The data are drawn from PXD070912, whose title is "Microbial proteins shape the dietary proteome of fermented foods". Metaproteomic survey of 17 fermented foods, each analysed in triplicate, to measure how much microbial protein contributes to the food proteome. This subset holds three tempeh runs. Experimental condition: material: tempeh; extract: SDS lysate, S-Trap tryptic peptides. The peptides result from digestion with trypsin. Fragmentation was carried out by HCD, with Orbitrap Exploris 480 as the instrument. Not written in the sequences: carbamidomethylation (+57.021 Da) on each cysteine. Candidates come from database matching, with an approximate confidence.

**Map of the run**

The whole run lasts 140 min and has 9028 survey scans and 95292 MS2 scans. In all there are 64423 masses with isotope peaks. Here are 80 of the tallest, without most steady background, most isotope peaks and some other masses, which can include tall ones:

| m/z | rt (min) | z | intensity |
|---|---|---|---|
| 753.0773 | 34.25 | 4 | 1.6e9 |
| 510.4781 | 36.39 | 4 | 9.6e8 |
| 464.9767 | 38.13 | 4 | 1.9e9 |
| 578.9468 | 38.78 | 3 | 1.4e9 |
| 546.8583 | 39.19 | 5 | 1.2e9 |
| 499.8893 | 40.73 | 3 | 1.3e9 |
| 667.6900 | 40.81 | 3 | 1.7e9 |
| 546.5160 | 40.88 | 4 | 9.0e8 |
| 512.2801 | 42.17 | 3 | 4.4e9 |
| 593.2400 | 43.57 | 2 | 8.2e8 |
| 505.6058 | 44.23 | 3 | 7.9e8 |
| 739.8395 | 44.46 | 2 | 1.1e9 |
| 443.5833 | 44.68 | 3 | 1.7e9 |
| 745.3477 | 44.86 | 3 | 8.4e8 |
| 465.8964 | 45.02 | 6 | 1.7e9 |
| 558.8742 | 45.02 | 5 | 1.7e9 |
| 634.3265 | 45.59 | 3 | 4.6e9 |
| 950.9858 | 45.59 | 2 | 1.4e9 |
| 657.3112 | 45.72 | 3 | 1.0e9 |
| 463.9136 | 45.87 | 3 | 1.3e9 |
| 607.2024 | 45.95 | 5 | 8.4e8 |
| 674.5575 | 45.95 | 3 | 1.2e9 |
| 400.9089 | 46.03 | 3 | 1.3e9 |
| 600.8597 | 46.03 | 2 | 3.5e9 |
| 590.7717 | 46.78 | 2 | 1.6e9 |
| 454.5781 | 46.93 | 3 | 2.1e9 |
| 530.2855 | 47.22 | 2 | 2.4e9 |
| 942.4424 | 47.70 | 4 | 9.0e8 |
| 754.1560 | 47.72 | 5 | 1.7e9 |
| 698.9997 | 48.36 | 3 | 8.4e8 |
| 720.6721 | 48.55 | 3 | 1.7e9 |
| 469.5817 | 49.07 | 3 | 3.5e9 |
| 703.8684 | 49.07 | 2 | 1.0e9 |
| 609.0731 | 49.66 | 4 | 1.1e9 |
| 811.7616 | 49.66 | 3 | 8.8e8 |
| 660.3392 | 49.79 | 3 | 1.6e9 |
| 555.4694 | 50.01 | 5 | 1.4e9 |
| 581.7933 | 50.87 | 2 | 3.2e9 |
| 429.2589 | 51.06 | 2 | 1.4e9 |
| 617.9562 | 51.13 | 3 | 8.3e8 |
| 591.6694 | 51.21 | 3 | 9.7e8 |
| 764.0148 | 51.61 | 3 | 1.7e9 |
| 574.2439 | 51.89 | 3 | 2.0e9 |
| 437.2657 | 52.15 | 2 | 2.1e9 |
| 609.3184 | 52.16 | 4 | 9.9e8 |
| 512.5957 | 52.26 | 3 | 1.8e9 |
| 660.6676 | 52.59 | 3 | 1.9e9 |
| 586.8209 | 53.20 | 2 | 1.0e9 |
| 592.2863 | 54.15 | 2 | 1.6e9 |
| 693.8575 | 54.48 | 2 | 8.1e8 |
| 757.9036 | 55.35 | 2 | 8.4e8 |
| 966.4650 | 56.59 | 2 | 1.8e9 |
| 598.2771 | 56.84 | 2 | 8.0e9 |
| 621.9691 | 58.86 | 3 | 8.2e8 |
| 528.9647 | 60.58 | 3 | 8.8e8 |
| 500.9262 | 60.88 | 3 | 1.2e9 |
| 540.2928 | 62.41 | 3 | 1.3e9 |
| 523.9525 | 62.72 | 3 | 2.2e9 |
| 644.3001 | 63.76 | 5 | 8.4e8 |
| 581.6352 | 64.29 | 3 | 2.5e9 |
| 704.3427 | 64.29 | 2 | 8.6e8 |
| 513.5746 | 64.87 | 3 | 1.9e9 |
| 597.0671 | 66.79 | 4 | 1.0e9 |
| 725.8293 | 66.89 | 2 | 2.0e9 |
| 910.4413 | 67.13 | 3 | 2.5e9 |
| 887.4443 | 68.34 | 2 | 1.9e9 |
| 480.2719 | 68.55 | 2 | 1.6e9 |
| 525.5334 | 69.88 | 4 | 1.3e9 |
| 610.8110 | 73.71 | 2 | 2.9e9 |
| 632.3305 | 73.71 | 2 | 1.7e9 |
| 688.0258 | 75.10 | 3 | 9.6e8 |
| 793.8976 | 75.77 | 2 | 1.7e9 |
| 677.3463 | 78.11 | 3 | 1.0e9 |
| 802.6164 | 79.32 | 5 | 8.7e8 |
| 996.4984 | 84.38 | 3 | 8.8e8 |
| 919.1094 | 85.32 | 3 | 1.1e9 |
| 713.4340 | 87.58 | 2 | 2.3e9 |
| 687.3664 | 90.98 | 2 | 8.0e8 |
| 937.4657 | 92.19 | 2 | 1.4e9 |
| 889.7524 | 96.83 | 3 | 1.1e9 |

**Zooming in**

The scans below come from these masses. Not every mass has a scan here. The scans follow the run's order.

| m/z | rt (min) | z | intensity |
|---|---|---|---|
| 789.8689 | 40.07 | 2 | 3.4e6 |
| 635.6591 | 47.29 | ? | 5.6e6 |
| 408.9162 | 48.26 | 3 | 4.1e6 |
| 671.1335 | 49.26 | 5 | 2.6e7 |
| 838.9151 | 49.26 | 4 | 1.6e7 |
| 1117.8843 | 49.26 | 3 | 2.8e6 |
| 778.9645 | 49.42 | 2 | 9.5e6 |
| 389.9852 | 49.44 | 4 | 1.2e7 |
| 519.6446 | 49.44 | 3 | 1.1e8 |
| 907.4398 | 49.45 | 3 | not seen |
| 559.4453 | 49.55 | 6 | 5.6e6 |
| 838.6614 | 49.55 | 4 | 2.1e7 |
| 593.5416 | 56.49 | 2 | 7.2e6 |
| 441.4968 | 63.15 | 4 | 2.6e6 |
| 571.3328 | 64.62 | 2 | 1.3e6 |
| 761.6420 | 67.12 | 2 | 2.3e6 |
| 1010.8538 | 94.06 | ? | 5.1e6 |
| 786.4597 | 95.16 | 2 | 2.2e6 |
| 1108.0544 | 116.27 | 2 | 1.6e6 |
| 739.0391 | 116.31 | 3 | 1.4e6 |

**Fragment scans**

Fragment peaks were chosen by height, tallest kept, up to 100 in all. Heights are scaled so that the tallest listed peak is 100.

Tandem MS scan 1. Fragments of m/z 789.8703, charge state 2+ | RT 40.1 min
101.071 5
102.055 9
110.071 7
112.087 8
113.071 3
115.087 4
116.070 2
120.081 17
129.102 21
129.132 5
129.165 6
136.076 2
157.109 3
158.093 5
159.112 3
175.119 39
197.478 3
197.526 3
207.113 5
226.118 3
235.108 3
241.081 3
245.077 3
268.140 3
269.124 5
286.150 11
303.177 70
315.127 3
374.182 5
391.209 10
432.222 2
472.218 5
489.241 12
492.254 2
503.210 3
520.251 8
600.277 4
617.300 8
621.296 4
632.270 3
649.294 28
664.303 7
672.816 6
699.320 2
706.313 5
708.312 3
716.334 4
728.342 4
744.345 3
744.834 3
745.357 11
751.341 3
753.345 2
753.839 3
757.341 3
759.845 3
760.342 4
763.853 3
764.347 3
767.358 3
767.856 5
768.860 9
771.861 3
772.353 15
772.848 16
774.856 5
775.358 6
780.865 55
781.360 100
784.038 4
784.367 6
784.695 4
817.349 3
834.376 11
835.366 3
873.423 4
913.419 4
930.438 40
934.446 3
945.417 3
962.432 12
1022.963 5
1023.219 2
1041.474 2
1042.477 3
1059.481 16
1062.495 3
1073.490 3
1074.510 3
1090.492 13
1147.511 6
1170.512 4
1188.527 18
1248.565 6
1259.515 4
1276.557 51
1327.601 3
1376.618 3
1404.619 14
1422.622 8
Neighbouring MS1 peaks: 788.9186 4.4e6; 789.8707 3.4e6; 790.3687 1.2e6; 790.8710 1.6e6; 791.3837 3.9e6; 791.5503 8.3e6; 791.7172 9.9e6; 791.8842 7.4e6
Proposed peptide: FSREEGQQQGEQR
P(correct): 0.99
Assigned peaks: 101.071: imm(Q), 102.055: imm(E), 112.087: imm(R-NH3), 120.081: imm(F), 157.109: y1-H2O, 158.093: y1-NH3, 175.119: y1, 207.113: a2, 235.108: b2, 286.150: y2-NH3, 303.177: y2, 315.127: internal-EGQ, 374.182: b3-NH3, 391.209: b3, 432.222: y3, 472.218: y4-NH3, 489.241: y4, 492.254: a4, 520.251: b4, 600.277: y5-NH3, 617.300: y5, 621.296: a5, 632.270: b5-NH3, 649.294: b5, 664.303: y11-NH3++, 672.816: y11++, 706.313: b6, 716.334: y12++, 745.357: y6, 780.865: precursor-H2O++, 781.360: precursor-NH3++, 817.349: b7-NH3, 834.376: b7, 873.423: y7, 913.419: y8-NH3, 930.438: y8, 962.432: b8, 1041.474: y9-H2O, 1042.477: y9-H2O iso1, 1059.481: y9, 1062.495: a9, 1090.492: b9, 1147.511: b10, 1170.512: y10-H2O, 1188.527: y10, 1248.565: a11, 1276.557: b11, 1327.601: y11-NH3, 1376.618: a12, 1404.619: b12

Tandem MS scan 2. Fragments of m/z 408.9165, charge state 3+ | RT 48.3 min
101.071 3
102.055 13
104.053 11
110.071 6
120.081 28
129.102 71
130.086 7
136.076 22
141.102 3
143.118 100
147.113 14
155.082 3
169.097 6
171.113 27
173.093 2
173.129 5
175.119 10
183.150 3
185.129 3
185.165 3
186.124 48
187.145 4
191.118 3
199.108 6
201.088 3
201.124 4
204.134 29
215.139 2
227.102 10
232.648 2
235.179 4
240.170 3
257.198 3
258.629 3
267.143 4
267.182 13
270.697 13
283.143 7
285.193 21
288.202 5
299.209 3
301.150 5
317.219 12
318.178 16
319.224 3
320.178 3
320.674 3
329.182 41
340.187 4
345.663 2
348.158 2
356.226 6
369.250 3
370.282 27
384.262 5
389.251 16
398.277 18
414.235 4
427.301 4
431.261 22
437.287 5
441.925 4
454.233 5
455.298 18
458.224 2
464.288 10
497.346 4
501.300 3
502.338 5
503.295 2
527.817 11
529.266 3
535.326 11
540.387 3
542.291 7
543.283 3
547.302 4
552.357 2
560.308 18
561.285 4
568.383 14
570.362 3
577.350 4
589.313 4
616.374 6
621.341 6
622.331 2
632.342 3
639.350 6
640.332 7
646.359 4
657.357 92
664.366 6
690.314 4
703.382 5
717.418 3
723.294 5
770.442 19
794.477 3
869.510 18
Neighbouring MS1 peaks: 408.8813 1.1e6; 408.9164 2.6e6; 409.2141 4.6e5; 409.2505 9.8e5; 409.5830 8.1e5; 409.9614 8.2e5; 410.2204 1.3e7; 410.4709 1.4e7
Proposed peptide: AVGKVLPELNGK
P(correct): 0.99
Assigned peaks: 102.055: imm(E), 129.102: y1-H2O, 130.086: y1-NH3, 143.118: a2, 147.113: y1, 171.113: b2, 186.124: y2-H2O, 199.108: internal-PE-CO, 204.134: y2, 227.102: internal-PE, 285.193: internal-VGK, 301.150: y3-NH3, 318.178: y3, 320.178: y6-H2O++, 329.182: y6++, 340.187: internal-LPE, 356.226: b4, 384.262: internal-VGKV, 398.277: internal-GKVL, 414.235: y4-NH3, 427.301: a5, 431.261: y4, 437.287: b5-H2O, 454.233: internal-PELN, 455.298: b5, 527.817: y10++, 540.387: a6, 542.291: y5-H2O, 543.283: y5-NH3, 560.308: y5, 568.383: b6, 577.350: y11++, 639.350: y6-H2O, 640.332: y6-NH3, 657.357: y6, 770.442: y7, 794.477: b8, 869.510: y8
Probable co-eluting peptide: MKETAEAFLGK [z=3] - 317.219: y3, 464.288: y4, 535.326: y5, 664.366: y6, 690.314: b6

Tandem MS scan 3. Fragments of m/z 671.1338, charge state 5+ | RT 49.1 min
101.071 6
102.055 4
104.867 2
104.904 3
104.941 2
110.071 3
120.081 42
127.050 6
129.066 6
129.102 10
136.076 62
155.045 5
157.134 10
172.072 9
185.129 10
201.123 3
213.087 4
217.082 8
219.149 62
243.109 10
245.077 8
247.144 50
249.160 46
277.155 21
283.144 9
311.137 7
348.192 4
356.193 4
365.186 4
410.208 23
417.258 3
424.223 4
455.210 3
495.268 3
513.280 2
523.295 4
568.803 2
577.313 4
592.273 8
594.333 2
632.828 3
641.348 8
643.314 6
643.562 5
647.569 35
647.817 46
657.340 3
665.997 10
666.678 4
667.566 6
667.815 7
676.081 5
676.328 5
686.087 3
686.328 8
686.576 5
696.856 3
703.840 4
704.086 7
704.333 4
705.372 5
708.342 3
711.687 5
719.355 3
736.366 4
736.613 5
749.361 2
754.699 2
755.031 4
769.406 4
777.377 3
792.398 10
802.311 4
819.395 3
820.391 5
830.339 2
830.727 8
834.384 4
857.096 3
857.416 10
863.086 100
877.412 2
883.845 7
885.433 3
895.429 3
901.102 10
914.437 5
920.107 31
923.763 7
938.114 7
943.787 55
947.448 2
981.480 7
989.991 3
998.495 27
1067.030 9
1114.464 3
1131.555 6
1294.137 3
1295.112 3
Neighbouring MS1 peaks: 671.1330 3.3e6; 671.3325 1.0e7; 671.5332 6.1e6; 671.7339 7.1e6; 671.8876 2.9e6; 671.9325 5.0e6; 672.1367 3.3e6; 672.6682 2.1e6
Proposed peptide: VFYLAGNPDIEHPETMQQQQQQKSHGGRK
P(correct): 0.99
Assigned peaks: 101.071: imm(Q), 102.055: imm(E), 110.071: imm(H), 120.081: imm(F), 129.066: internal-AG, 129.102: y1-H2O, 136.076: imm(Y), 157.134: internal-LA-CO, 172.072: internal-GN, 185.129: internal-LA, 213.087: internal-PD, 219.149: a2, 243.109: internal-AGN, 247.144: b2, 249.160: internal-YL-CO, 277.155: internal-YL, 283.144: internal-FY-CO, 311.137: internal-FY, 348.192: internal-YLA, 356.193: internal-LAGN, 410.208: b3, 417.258: y4, 424.223: internal-FYL, 513.280: y9++, 523.295: b4, 568.803: y10-NH3++, 577.313: y10++, 592.273: internal-PDIEH, 594.333: b5, 632.828: y11-NH3++, 641.348: y6, 665.997: y17+++, 696.856: y12-NH3++, 705.372: y12++, 711.687: y18+++, 754.699: y19+++, 755.031: y19+++ iso1, 769.406: y13++, 792.398: y20+++, 830.727: y21+++, 863.086: y22+++, 885.433: y15++, 901.102: y23+++, 920.107: y24+++, 943.787: y25+++, 981.480: y26+++, 989.991: y17-NH3++, 998.495: y17++, 1067.030: y18++, 1131.555: y19++, 1294.137: y22++

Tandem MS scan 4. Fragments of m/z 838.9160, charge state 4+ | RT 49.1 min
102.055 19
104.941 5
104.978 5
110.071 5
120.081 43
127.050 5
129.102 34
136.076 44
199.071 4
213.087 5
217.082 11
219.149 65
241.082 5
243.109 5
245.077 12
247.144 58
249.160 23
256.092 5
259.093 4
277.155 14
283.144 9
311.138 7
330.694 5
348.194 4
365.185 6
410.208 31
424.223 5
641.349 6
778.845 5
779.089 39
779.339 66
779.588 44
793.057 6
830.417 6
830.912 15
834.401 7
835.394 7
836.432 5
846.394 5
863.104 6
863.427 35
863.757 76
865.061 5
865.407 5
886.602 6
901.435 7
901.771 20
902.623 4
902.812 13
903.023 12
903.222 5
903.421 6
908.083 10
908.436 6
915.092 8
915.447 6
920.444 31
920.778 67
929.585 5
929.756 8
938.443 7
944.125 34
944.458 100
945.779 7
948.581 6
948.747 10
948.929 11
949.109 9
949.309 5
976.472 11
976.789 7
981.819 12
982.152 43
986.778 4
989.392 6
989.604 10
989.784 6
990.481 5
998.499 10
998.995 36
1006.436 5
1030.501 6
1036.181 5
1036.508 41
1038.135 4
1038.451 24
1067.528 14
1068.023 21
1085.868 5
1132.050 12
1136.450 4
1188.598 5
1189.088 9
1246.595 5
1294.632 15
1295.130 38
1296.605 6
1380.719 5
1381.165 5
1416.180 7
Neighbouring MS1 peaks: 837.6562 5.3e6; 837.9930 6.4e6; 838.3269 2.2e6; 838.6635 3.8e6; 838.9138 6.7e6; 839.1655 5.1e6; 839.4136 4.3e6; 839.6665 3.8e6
Proposed peptide: VFYLAGNPDIEHPETMQQQQQ[+0.9840]QKSHGGRK
P(correct): 0.15
Alternative assignments: VFYLAGNPDIEHPETMQQQQ[+0.9840]QQKSHGGRK [0.15]; VFYLAGNPDIEHPETMQQQQQQ[+0.9840]KSHGGRK [0.15]; VFYLAGNPDIEHPETMQQQ[+0.9840]QQQKSHGGRK [0.15]
The doubt is over which residue is modified.
Assigned peaks for the leading candidate: 102.055: imm(E), 110.071: imm(H), 120.081: imm(F), 129.102: y1-H2O, 136.076: imm(Y), 219.149: a2, 247.144: b2, 348.194: internal-YLA, 410.208: b3, 641.349: y6, 834.401: precursor-H2O++++, 863.427: y22+++, 863.757: y22+++ iso1, 901.435: y23+++, 901.771: y23+++ iso1, 920.444: y24+++, 920.778: y24+++ iso1, 944.125: y25+++, 944.458: y25+++ iso1, 981.819: y26+++, 990.481: y17-NH3++, 998.995: y17++, 1036.181: y27+++, 1067.528: y18++, 1068.023: y18++ iso1, 1132.050: y19++, 1188.598: y20++, 1294.632: y22++, 1295.130: y22++ iso1

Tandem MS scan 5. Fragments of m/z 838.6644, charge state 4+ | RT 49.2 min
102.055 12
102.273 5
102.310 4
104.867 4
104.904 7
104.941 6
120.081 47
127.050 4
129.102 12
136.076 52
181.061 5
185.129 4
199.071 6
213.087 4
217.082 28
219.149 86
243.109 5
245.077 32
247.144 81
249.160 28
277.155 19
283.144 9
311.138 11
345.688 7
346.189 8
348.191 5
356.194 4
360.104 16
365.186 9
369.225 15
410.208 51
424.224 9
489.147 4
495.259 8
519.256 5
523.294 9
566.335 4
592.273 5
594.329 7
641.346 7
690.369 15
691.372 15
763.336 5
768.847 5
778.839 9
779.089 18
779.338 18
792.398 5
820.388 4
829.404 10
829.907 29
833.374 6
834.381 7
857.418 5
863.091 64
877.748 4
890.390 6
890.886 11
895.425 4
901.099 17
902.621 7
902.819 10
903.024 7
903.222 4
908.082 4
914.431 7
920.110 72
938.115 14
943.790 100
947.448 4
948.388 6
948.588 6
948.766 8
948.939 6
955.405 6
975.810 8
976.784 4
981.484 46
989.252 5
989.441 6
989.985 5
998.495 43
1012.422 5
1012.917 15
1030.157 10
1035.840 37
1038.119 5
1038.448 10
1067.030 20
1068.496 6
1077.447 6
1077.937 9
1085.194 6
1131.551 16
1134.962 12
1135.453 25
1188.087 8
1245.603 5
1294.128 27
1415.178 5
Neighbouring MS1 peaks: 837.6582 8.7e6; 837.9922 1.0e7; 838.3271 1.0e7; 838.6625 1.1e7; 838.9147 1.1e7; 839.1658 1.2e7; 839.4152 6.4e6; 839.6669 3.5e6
The same neutral mass as scan 3, in a different charge state and at about the same time. Shared peaks include that scan's y19++, y20+++, y22++, y22+++, y23+++, y24+++, y25+++ and y26+++.
Proposed peptide: VFYLAGNPDIEHPETMQQQQQQKSHGGRK
P(correct): 0.90
Assigned peaks: 102.055: imm(E), 120.081: imm(F), 129.102: y1-H2O, 136.076: imm(Y), 185.129: internal-LA, 213.087: internal-PD, 219.149: a2, 243.109: internal-AGN, 247.144: b2, 249.160: internal-YL-CO, 277.155: internal-YL, 283.144: internal-FY-CO, 311.138: internal-FY, 348.191: internal-YLA, 356.194: internal-LAGN, 410.208: b3, 424.224: internal-FYL, 495.259: internal-FYLA, 523.294: b4, 566.335: a5, 592.273: internal-PDIEH, 594.329: b5, 641.346: y6, 792.398: y20+++, 863.091: y22+++, 901.099: y23+++, 920.110: y24+++, 943.790: y25+++, 981.484: y26+++, 989.985: y17-NH3++, 998.495: y17++, 1035.840: y27+++, 1067.030: y18++, 1131.551: y19++, 1188.087: y20++, 1245.603: y21++, 1294.128: y22++, 1415.178: y25++

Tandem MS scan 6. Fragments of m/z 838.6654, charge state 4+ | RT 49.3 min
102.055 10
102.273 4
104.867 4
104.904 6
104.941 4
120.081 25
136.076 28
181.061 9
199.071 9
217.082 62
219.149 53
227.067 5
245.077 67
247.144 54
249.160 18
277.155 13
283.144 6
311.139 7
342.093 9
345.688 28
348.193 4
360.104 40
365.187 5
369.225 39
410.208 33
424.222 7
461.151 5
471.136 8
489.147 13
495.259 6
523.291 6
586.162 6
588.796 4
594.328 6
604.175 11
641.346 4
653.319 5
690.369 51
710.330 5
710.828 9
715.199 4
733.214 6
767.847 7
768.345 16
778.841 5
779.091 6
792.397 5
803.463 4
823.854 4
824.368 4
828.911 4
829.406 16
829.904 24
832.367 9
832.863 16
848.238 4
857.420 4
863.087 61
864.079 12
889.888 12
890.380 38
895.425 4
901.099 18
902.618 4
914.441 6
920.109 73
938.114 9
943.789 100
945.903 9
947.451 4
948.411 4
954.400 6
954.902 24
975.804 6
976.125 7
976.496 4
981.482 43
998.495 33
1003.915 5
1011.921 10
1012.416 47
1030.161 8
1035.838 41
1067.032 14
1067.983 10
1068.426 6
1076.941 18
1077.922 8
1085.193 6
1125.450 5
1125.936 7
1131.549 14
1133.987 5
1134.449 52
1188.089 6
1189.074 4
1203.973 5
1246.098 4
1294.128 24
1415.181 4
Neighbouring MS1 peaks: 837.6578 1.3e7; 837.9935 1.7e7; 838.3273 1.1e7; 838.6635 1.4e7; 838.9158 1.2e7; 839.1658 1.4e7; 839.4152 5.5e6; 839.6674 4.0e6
Same neutral mass as scan 3, at another charge and at about the same time. Recurring here: scan 3's y19++, y20+++, y22++, y22+++, y23+++, y24+++, y25+++ and y26+++.
Proposed peptide: VFYLAGNPDIEHPETMQQQQQQKSHGGRK
P(correct): 0.90
Assigned peaks: 102.055: imm(E), 120.081: imm(F), 136.076: imm(Y), 219.149: a2, 247.144: b2, 249.160: internal-YL-CO, 277.155: internal-YL, 283.144: internal-FY-CO, 311.139: internal-FY, 348.193: internal-YLA, 410.208: b3, 424.222: internal-FYL, 495.259: internal-FYLA, 523.291: b4, 594.328: b5, 641.346: y6, 792.397: y20+++, 863.087: y22+++, 901.099: y23+++, 920.109: y24+++, 943.789: y25+++, 981.482: y26+++, 998.495: y17++, 1035.838: y27+++, 1067.032: y18++, 1131.549: y19++, 1188.089: y20++, 1294.128: y22++, 1415.181: y25++

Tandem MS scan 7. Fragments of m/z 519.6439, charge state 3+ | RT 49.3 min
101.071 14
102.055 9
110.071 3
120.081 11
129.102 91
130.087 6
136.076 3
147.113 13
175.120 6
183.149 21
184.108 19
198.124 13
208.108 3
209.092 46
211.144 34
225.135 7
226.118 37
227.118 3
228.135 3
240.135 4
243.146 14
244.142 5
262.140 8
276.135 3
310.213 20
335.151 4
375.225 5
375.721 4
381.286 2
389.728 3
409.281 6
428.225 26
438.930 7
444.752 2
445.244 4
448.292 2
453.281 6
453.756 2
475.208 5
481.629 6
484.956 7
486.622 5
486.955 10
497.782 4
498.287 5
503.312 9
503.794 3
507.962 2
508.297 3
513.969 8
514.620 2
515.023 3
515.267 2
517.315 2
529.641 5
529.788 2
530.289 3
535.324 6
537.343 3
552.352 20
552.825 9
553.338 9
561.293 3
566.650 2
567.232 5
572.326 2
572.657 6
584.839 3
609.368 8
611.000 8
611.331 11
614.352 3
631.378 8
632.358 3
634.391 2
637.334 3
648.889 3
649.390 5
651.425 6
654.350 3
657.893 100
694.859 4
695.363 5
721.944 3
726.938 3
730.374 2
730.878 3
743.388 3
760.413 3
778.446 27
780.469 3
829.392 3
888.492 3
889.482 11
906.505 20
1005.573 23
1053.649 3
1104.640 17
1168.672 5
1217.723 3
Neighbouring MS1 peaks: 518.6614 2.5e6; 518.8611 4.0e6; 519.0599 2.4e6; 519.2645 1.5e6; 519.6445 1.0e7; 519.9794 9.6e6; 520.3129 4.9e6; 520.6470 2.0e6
Proposed peptide: NKPLVVQFQKLDK
P(correct): 0.99
Assigned peaks: 101.071: imm(Q), 120.081: imm(F), 129.102: y1-H2O, 130.087: y1-NH3, 147.113: y1, 183.149: internal-PL-CO, 211.144: internal-PL, 225.135: b2-H2O, 226.118: b2-NH3, 228.135: internal-VQ, 243.146: b2, 262.140: y2, 276.135: internal-QF, 310.213: internal-PLV, 375.225: y3, 389.728: y6++, 409.281: internal-PLVV, 438.930: y11+++, 444.752: y7-H2O++, 445.244: y7-NH3++, 453.281: b4, 453.756: y7++, 481.629: y12+++, 513.969: precursor-NH3+++, 517.315: internal-FQKL, 535.324: b5-NH3, 537.343: internal-PLVVQ, 552.352: b5, 552.825: y9++, 609.368: y10++, 614.352: y5-NH3, 631.378: y5, 634.391: b6-NH3, 648.889: y11-H2O++, 651.425: b6, 657.893: y11++, 721.944: y12++, 778.446: y6, 888.492: y7-H2O, 889.482: y7-NH3, 906.505: y7, 1005.573: y8, 1104.640: y9, 1217.723: y10

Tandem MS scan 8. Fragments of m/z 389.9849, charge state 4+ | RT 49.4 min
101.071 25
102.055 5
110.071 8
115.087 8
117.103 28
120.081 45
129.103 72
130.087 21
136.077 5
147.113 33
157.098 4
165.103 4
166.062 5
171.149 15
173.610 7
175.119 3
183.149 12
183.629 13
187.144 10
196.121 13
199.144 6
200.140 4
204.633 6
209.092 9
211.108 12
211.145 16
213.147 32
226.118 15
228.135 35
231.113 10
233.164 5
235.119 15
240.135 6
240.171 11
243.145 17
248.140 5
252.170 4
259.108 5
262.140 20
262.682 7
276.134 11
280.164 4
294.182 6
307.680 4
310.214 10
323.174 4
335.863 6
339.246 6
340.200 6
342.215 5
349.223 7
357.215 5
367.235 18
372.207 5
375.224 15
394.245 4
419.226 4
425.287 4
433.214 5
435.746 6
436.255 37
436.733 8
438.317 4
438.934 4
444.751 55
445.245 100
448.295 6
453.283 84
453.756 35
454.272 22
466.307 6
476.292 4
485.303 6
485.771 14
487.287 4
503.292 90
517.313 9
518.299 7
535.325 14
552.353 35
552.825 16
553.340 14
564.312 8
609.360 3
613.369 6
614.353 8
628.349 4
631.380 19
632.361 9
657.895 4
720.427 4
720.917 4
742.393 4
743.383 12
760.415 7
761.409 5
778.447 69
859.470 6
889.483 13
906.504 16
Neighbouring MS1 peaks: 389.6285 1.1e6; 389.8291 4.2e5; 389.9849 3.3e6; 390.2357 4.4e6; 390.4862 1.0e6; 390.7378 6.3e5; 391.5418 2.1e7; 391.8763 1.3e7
Same neutral mass as scan 7, at another charge and at about the same time. Recurring here: that scan's y5, y6, y7, y7++, y9++, y10++, y11++ and y11+++.
Proposed peptide: NKPLVVQFQKLDK
P(correct): 0.99
Assigned peaks: 101.071: imm(Q), 120.081: imm(F), 129.103: y1-H2O, 130.087: y1-NH3, 147.113: y1, 171.149: internal-VV-CO, 183.149: internal-PL-CO, 199.144: internal-VV, 200.140: internal-VQ-CO, 211.145: internal-PL, 226.118: b2-NH3, 228.135: internal-VQ, 243.145: b2, 248.140: internal-QF-CO, 262.140: y2, 276.134: internal-QF, 307.680: y5-NH3++, 310.214: internal-PLV, 323.174: b3-NH3, 335.863: y8+++, 340.200: b3, 357.215: y3-H2O, 375.224: y3, 425.287: a4, 436.255: b4-NH3, 438.934: y11+++, 444.751: y7-H2O++, 445.245: y7-NH3++, 453.283: b4, 453.756: y7++, 485.303: y4-H2O, 503.292: y8++, 517.313: internal-FQKL, 535.325: b5-NH3, 552.353: b5, 552.825: y9++, 609.360: y10++, 613.369: y5-H2O, 614.353: y5-NH3, 631.380: y5, 657.895: y11++, 778.447: y6, 889.483: y7-NH3, 906.504: y7

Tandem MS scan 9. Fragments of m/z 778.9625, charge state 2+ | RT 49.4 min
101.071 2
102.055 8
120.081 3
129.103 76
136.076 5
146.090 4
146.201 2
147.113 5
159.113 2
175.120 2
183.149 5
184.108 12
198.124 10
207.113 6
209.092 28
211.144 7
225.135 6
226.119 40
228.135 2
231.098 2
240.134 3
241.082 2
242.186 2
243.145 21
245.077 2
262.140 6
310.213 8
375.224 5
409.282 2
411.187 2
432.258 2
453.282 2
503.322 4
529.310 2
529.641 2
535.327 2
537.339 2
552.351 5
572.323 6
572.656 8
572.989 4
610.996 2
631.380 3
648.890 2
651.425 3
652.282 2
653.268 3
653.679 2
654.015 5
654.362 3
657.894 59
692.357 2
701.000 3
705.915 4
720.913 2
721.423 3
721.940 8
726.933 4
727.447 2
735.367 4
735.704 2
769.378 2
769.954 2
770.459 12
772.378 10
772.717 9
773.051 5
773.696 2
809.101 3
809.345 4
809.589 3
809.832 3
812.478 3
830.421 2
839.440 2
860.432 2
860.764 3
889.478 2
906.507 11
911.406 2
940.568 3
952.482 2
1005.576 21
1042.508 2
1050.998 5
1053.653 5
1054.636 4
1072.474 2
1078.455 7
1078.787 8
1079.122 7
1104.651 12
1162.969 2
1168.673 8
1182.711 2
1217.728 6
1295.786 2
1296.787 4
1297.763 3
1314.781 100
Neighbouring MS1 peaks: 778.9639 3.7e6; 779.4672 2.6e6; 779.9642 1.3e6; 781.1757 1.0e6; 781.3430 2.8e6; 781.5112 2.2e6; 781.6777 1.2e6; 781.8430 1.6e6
Same neutral mass as scan 8, at another charge and at about the same time. Shared peaks include that scan's b4, b5, y1, y2, y3, y5, y7 and y11++.
Proposed peptide: NKPLVVQFQKLDK
P(correct): 0.99
Assigned peaks: 101.071: imm(Q), 120.081: imm(F), 129.103: y1-H2O, 147.113: y1, 183.149: internal-PL-CO, 211.144: internal-PL, 225.135: b2-H2O, 226.119: b2-NH3, 228.135: internal-VQ, 242.186: internal-KL, 243.145: b2, 262.140: y2, 310.213: internal-PLV, 375.224: y3, 409.282: internal-PLVV, 453.282: b4, 503.322: y4, 535.327: b5-NH3, 537.339: internal-PLVVQ, 552.351: b5, 631.380: y5, 648.890: y11-H2O++, 651.425: b6, 657.894: y11++, 705.915: b12++, 721.940: y12++, 769.954: precursor-H2O++, 889.478: y7-NH3, 906.507: y7, 1005.576: y8, 1104.651: y9, 1182.711: b10, 1217.728: y10, 1295.786: b11, 1297.763: y11-NH3, 1314.781: y11

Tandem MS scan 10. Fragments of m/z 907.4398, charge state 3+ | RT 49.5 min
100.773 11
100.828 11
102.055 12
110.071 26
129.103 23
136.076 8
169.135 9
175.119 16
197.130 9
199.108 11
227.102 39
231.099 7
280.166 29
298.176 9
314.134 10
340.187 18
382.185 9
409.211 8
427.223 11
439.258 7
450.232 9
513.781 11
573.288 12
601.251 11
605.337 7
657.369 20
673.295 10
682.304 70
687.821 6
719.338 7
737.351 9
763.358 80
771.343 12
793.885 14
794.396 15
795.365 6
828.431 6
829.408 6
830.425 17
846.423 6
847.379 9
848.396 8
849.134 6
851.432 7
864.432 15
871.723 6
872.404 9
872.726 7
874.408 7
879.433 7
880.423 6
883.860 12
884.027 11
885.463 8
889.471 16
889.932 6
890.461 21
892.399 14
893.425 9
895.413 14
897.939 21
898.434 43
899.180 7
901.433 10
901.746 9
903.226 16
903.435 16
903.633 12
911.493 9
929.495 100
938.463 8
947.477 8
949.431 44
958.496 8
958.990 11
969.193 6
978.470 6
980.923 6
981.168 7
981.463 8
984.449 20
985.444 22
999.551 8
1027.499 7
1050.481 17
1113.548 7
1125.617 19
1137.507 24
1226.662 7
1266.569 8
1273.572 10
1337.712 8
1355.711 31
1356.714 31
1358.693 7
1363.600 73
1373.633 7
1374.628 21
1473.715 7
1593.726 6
Proposed peptide: VGTVKSEEVPVTEPESTGEPSESTSR via the M+2 peak
P(correct): 0.99
Assigned peaks: 102.055: imm(E), 129.103: a2, 169.135: internal-VP-CO, 175.119: y1, 197.130: internal-VP, 199.108: internal-EP-CO, 227.102: internal-EP, 231.099: internal-TE, 280.166: internal-PVT-H2O, 298.176: internal-PVT, 314.134: internal-PES, 382.185: y7++, 427.223: internal-PVTE, 450.232: y4, 513.781: b10++, 601.251: internal-PESTGE, 673.295: y13-H2O++, 682.304: y13++, 763.358: y7, 830.425: b8, 892.399: y8, 895.413: y17++, 911.493: b9-H2O, 929.495: b9, 949.431: y9, 978.470: b19++, 1050.481: y10, 1125.617: b11, 1137.507: y11, 1226.662: b12, 1337.712: b13-H2O, 1355.711: b13, 1356.714: b13 iso1, 1363.600: y13

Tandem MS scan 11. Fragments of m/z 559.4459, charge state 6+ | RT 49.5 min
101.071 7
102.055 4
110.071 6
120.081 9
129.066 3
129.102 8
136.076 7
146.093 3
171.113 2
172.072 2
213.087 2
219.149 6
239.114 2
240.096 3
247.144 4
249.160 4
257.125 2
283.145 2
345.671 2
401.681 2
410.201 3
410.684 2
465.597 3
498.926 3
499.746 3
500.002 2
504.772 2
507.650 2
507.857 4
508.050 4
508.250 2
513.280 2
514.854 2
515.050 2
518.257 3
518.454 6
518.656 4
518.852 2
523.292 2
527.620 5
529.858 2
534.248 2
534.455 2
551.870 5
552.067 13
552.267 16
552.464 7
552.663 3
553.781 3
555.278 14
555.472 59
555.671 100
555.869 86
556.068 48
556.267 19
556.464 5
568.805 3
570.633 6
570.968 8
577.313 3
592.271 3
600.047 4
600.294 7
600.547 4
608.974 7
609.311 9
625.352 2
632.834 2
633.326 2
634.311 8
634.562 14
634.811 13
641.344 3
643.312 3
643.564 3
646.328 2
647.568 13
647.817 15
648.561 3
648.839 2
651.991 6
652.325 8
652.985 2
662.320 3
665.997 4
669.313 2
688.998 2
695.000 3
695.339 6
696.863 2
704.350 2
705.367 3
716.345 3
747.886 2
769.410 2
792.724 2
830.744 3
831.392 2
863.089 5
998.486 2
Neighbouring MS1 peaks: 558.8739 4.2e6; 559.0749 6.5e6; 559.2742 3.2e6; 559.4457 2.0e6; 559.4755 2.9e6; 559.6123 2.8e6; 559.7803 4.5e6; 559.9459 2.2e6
The same neutral mass as scan 6, at another charge and at about the same time. Shared peaks include that scan's b2, b3, b4, y6, y17++ and y22+++.
Proposed peptide: VFYLAGNPDIEHPETMQQQQQQKSHGGRK
P(correct): 0.90
Assigned peaks: 101.071: imm(Q), 102.055: imm(E), 110.071: imm(H), 120.081: imm(F), 129.102: y1-H2O, 136.076: imm(Y), 219.149: a2, 247.144: b2, 410.201: b3, 504.772: y9-NH3++, 513.280: y9++, 523.292: b4, 568.805: y10-NH3++, 577.313: y10++, 632.834: y11-NH3++, 641.344: y6, 665.997: y17+++, 696.863: y12-NH3++, 705.367: y12++, 769.410: y13++, 830.744: y21+++, 863.089: y22+++, 998.486: y17++

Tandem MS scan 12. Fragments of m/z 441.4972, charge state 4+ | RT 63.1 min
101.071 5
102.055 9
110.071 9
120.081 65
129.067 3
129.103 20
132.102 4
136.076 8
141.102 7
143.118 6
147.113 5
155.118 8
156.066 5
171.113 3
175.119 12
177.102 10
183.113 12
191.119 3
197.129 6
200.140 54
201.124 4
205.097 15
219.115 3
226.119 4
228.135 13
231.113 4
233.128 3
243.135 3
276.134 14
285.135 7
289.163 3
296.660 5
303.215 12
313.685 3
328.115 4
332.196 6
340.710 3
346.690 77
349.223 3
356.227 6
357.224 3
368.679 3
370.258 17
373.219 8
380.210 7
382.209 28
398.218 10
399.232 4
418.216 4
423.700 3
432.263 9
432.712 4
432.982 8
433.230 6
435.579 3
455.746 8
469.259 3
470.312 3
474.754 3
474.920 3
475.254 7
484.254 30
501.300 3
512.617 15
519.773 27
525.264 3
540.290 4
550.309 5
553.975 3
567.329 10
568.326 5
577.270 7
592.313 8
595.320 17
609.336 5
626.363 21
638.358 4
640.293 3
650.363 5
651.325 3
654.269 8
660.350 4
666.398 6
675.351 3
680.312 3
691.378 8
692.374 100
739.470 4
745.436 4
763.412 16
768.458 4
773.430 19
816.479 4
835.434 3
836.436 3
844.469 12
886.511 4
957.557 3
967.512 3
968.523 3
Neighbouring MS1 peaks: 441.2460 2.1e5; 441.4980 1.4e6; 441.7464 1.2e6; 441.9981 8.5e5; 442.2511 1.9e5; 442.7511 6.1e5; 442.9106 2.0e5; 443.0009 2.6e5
Proposed peptide: NLIREVAGFAPYEKR
P(correct): 0.99
Assigned peaks: 101.071: internal-AG-CO, 102.055: imm(E), 120.081: imm(F), 129.067: internal-AG, 136.076: imm(Y), 143.118: internal-VA-CO, 171.113: internal-VA, 175.119: y1, 177.102: internal-GF-CO, 191.119: internal-FA-CO, 200.140: a2, 205.097: internal-GF, 219.115: internal-FA, 228.135: b2, 276.134: internal-AGF, 303.215: y2, 313.685: b5++, 346.690: y5++, 382.209: y6++, 455.746: y7++, 474.920: y12+++, 475.254: y8-H2O++, 484.254: y8++, 512.617: y13+++, 519.773: y9++, 550.309: y14+++, 595.320: y4, 609.336: b5-NH3, 626.363: b5, 675.351: y5-NH3, 692.374: y5, 763.412: y6

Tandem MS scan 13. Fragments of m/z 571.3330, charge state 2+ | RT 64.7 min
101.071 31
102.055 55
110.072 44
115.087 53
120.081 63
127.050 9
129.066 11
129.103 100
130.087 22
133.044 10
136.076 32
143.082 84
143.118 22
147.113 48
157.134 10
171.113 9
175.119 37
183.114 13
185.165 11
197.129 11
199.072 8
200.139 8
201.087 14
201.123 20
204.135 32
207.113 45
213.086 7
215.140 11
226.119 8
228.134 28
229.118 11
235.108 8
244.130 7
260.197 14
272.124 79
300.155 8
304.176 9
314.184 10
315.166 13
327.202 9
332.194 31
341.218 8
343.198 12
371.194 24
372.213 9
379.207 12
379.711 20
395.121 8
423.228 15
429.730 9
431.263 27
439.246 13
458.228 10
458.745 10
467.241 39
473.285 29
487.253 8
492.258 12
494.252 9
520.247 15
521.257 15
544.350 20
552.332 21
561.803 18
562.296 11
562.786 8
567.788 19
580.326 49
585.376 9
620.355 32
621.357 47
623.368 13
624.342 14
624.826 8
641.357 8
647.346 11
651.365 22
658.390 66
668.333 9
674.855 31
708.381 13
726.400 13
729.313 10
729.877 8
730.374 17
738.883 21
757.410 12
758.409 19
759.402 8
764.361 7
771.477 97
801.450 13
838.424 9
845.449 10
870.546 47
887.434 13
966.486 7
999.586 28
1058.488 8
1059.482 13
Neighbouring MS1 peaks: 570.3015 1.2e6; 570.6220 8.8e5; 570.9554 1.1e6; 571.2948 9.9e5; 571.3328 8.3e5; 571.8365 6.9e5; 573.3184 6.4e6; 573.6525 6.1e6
Proposed peptide: AAEVLNLVQGK
P(correct): 0.99
Assigned peaks: 101.071: imm(Q), 102.055: imm(E), 115.087: a2, 129.103: y1-H2O, 130.087: y1-NH3, 143.082: b2, 147.113: y1, 204.135: y2, 244.130: a3, 272.124: b3, 300.155: internal-AEV, 314.184: y3-H2O, 315.166: y3-NH3, 327.202: internal-VLN, 332.194: y3, 341.218: internal-LNL, 343.198: a4, 371.194: b4, 431.263: y4, 544.350: y5, 658.390: y6, 771.477: y7, 870.546: y8, 999.586: y9

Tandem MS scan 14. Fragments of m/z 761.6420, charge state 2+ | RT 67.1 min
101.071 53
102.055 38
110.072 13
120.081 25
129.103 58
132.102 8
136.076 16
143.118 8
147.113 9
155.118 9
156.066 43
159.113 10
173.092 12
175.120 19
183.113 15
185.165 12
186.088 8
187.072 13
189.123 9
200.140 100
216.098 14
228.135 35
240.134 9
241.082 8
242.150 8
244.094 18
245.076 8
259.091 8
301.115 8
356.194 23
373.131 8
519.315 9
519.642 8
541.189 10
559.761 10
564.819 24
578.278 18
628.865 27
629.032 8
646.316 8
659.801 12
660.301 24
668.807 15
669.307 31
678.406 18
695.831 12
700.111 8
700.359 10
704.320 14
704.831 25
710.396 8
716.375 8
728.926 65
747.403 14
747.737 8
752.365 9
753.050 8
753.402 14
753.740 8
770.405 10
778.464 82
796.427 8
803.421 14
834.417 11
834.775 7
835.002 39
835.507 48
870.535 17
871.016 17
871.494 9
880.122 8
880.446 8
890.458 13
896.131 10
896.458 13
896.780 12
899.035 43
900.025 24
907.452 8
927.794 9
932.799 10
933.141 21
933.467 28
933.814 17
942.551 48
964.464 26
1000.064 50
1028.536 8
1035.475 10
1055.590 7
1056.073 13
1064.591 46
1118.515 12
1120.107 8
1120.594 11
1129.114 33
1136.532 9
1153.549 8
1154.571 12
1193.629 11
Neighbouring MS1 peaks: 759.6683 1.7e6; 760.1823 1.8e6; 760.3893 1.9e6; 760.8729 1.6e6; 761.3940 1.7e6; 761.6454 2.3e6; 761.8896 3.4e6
Proposed peptide: unassigned

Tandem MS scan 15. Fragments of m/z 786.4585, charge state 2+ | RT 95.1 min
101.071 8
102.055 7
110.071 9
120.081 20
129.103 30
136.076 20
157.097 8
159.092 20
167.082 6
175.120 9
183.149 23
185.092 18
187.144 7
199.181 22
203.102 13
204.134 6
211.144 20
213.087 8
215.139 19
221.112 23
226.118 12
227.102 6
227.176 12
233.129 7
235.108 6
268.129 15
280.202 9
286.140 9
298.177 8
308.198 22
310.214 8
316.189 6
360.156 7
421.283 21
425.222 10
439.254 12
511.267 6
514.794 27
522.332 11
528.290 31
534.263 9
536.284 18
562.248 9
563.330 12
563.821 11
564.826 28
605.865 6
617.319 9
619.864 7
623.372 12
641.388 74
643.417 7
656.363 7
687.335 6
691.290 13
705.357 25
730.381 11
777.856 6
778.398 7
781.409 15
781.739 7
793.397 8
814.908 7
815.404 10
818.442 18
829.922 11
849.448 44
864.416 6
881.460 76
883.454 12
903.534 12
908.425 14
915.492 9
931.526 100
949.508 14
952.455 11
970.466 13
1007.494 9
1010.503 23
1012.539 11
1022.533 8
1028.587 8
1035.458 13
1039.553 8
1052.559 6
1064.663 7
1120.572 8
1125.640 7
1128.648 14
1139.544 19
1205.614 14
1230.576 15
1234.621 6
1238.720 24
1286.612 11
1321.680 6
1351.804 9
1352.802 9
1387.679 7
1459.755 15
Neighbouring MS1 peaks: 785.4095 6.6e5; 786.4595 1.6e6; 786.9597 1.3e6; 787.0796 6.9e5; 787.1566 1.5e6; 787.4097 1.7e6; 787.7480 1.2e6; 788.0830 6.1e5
Proposed peptide: ILGGKADYLPPILTT
P(correct): 0.99
Assigned peaks: 102.055: y1-H2O, 136.076: imm(Y), 199.181: a2, 203.102: y2-H2O, 221.112: y2, 227.176: b2, 308.198: internal-LPP, 316.189: y3-H2O, 421.283: internal-LPPI, 514.794: b10++, 522.332: internal-PPILT, 619.864: b12++, 623.372: y6-H2O, 641.388: y6, 818.442: b8, 903.534: a9, 931.526: b9, 1028.587: b10, 1125.640: b11, 1238.720: b12, 1351.804: b13, 1352.802: b13 iso1

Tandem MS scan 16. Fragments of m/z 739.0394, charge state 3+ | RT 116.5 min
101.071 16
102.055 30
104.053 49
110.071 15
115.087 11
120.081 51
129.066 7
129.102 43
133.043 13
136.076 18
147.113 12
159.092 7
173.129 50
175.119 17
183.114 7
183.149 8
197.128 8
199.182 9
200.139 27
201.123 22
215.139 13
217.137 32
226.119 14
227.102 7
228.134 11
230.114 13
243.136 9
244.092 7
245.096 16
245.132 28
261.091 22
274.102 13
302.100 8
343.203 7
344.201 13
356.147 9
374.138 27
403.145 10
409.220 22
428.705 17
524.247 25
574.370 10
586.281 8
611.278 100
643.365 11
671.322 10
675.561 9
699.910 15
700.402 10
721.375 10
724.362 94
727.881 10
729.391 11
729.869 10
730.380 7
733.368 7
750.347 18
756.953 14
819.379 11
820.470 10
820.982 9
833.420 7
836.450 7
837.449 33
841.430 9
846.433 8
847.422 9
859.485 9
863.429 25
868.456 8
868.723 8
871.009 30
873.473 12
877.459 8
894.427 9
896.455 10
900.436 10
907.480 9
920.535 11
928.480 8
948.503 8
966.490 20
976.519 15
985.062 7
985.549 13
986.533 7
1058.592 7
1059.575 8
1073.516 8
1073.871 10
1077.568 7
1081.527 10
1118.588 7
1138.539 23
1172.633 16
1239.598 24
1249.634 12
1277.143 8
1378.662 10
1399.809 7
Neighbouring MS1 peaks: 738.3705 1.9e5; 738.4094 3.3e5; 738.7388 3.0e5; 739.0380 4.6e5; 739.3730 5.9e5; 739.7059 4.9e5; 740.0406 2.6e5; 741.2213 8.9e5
Proposed peptide: MLVYQDLLTGDELLSDSFR
P(correct): 0.99
Assigned peaks: 101.071: imm(Q), 102.055: imm(E), 104.053: imm(M), 120.081: imm(F), 136.076: imm(Y), 173.129: internal-LS-CO, 175.119: y1, 183.114: internal-LS-H2O, 197.128: internal-LT-H2O, 201.123: internal-LS, 215.139: internal-LT, 217.137: a2, 243.136: internal-EL, 244.092: internal-QD, 245.132: b2, 274.102: internal-TGD, 302.100: internal-GDE, 344.201: b3, 403.145: internal-TGDE, 409.220: y3, 524.247: y4, 611.278: y5, 724.362: y6, 750.347: b6, 837.449: y7, 863.429: b7, 966.490: y8, 976.519: b8, 1077.568: b9, 1081.527: y9, 1138.539: y10, 1239.598: y11, 1378.662: b12

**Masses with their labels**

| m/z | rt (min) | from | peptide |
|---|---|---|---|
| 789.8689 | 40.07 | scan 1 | FSREEGQQQGEQR |
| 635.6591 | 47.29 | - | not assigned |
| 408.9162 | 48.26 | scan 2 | AVGKVLPELNGK |
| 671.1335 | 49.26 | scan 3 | VFYLAGNPDIEHPETMQQQQQQKSHGGRK |
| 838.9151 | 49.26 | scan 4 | VFYLAGNPDIEHPETMQQQQQ[+0.9840]QKSHGGRK (only a guess) |
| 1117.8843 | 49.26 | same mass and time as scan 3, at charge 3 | VFYLAGNPDIEHPETMQQQQQQKSHGGRK |
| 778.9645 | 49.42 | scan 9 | NKPLVVQFQKLDK |
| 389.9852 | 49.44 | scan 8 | NKPLVVQFQKLDK |
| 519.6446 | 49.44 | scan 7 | NKPLVVQFQKLDK |
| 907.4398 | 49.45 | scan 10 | VGTVKSEEVPVTEPESTGEPSESTSR via the M+2 peak |
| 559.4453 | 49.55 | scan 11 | VFYLAGNPDIEHPETMQQQQQQKSHGGRK |
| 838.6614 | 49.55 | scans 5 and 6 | VFYLAGNPDIEHPETMQQQQQQKSHGGRK |
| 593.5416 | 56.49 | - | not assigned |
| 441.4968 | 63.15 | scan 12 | NLIREVAGFAPYEKR |
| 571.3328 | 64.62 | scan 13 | AAEVLNLVQGK |
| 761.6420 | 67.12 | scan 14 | not assigned |
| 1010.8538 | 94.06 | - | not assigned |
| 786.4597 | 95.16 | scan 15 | ILGGKADYLPPILTT |
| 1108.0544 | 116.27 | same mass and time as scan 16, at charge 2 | MLVYQDLLTGDELLSDSFR |
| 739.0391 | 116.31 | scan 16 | MLVYQDLLTGDELLSDSFR |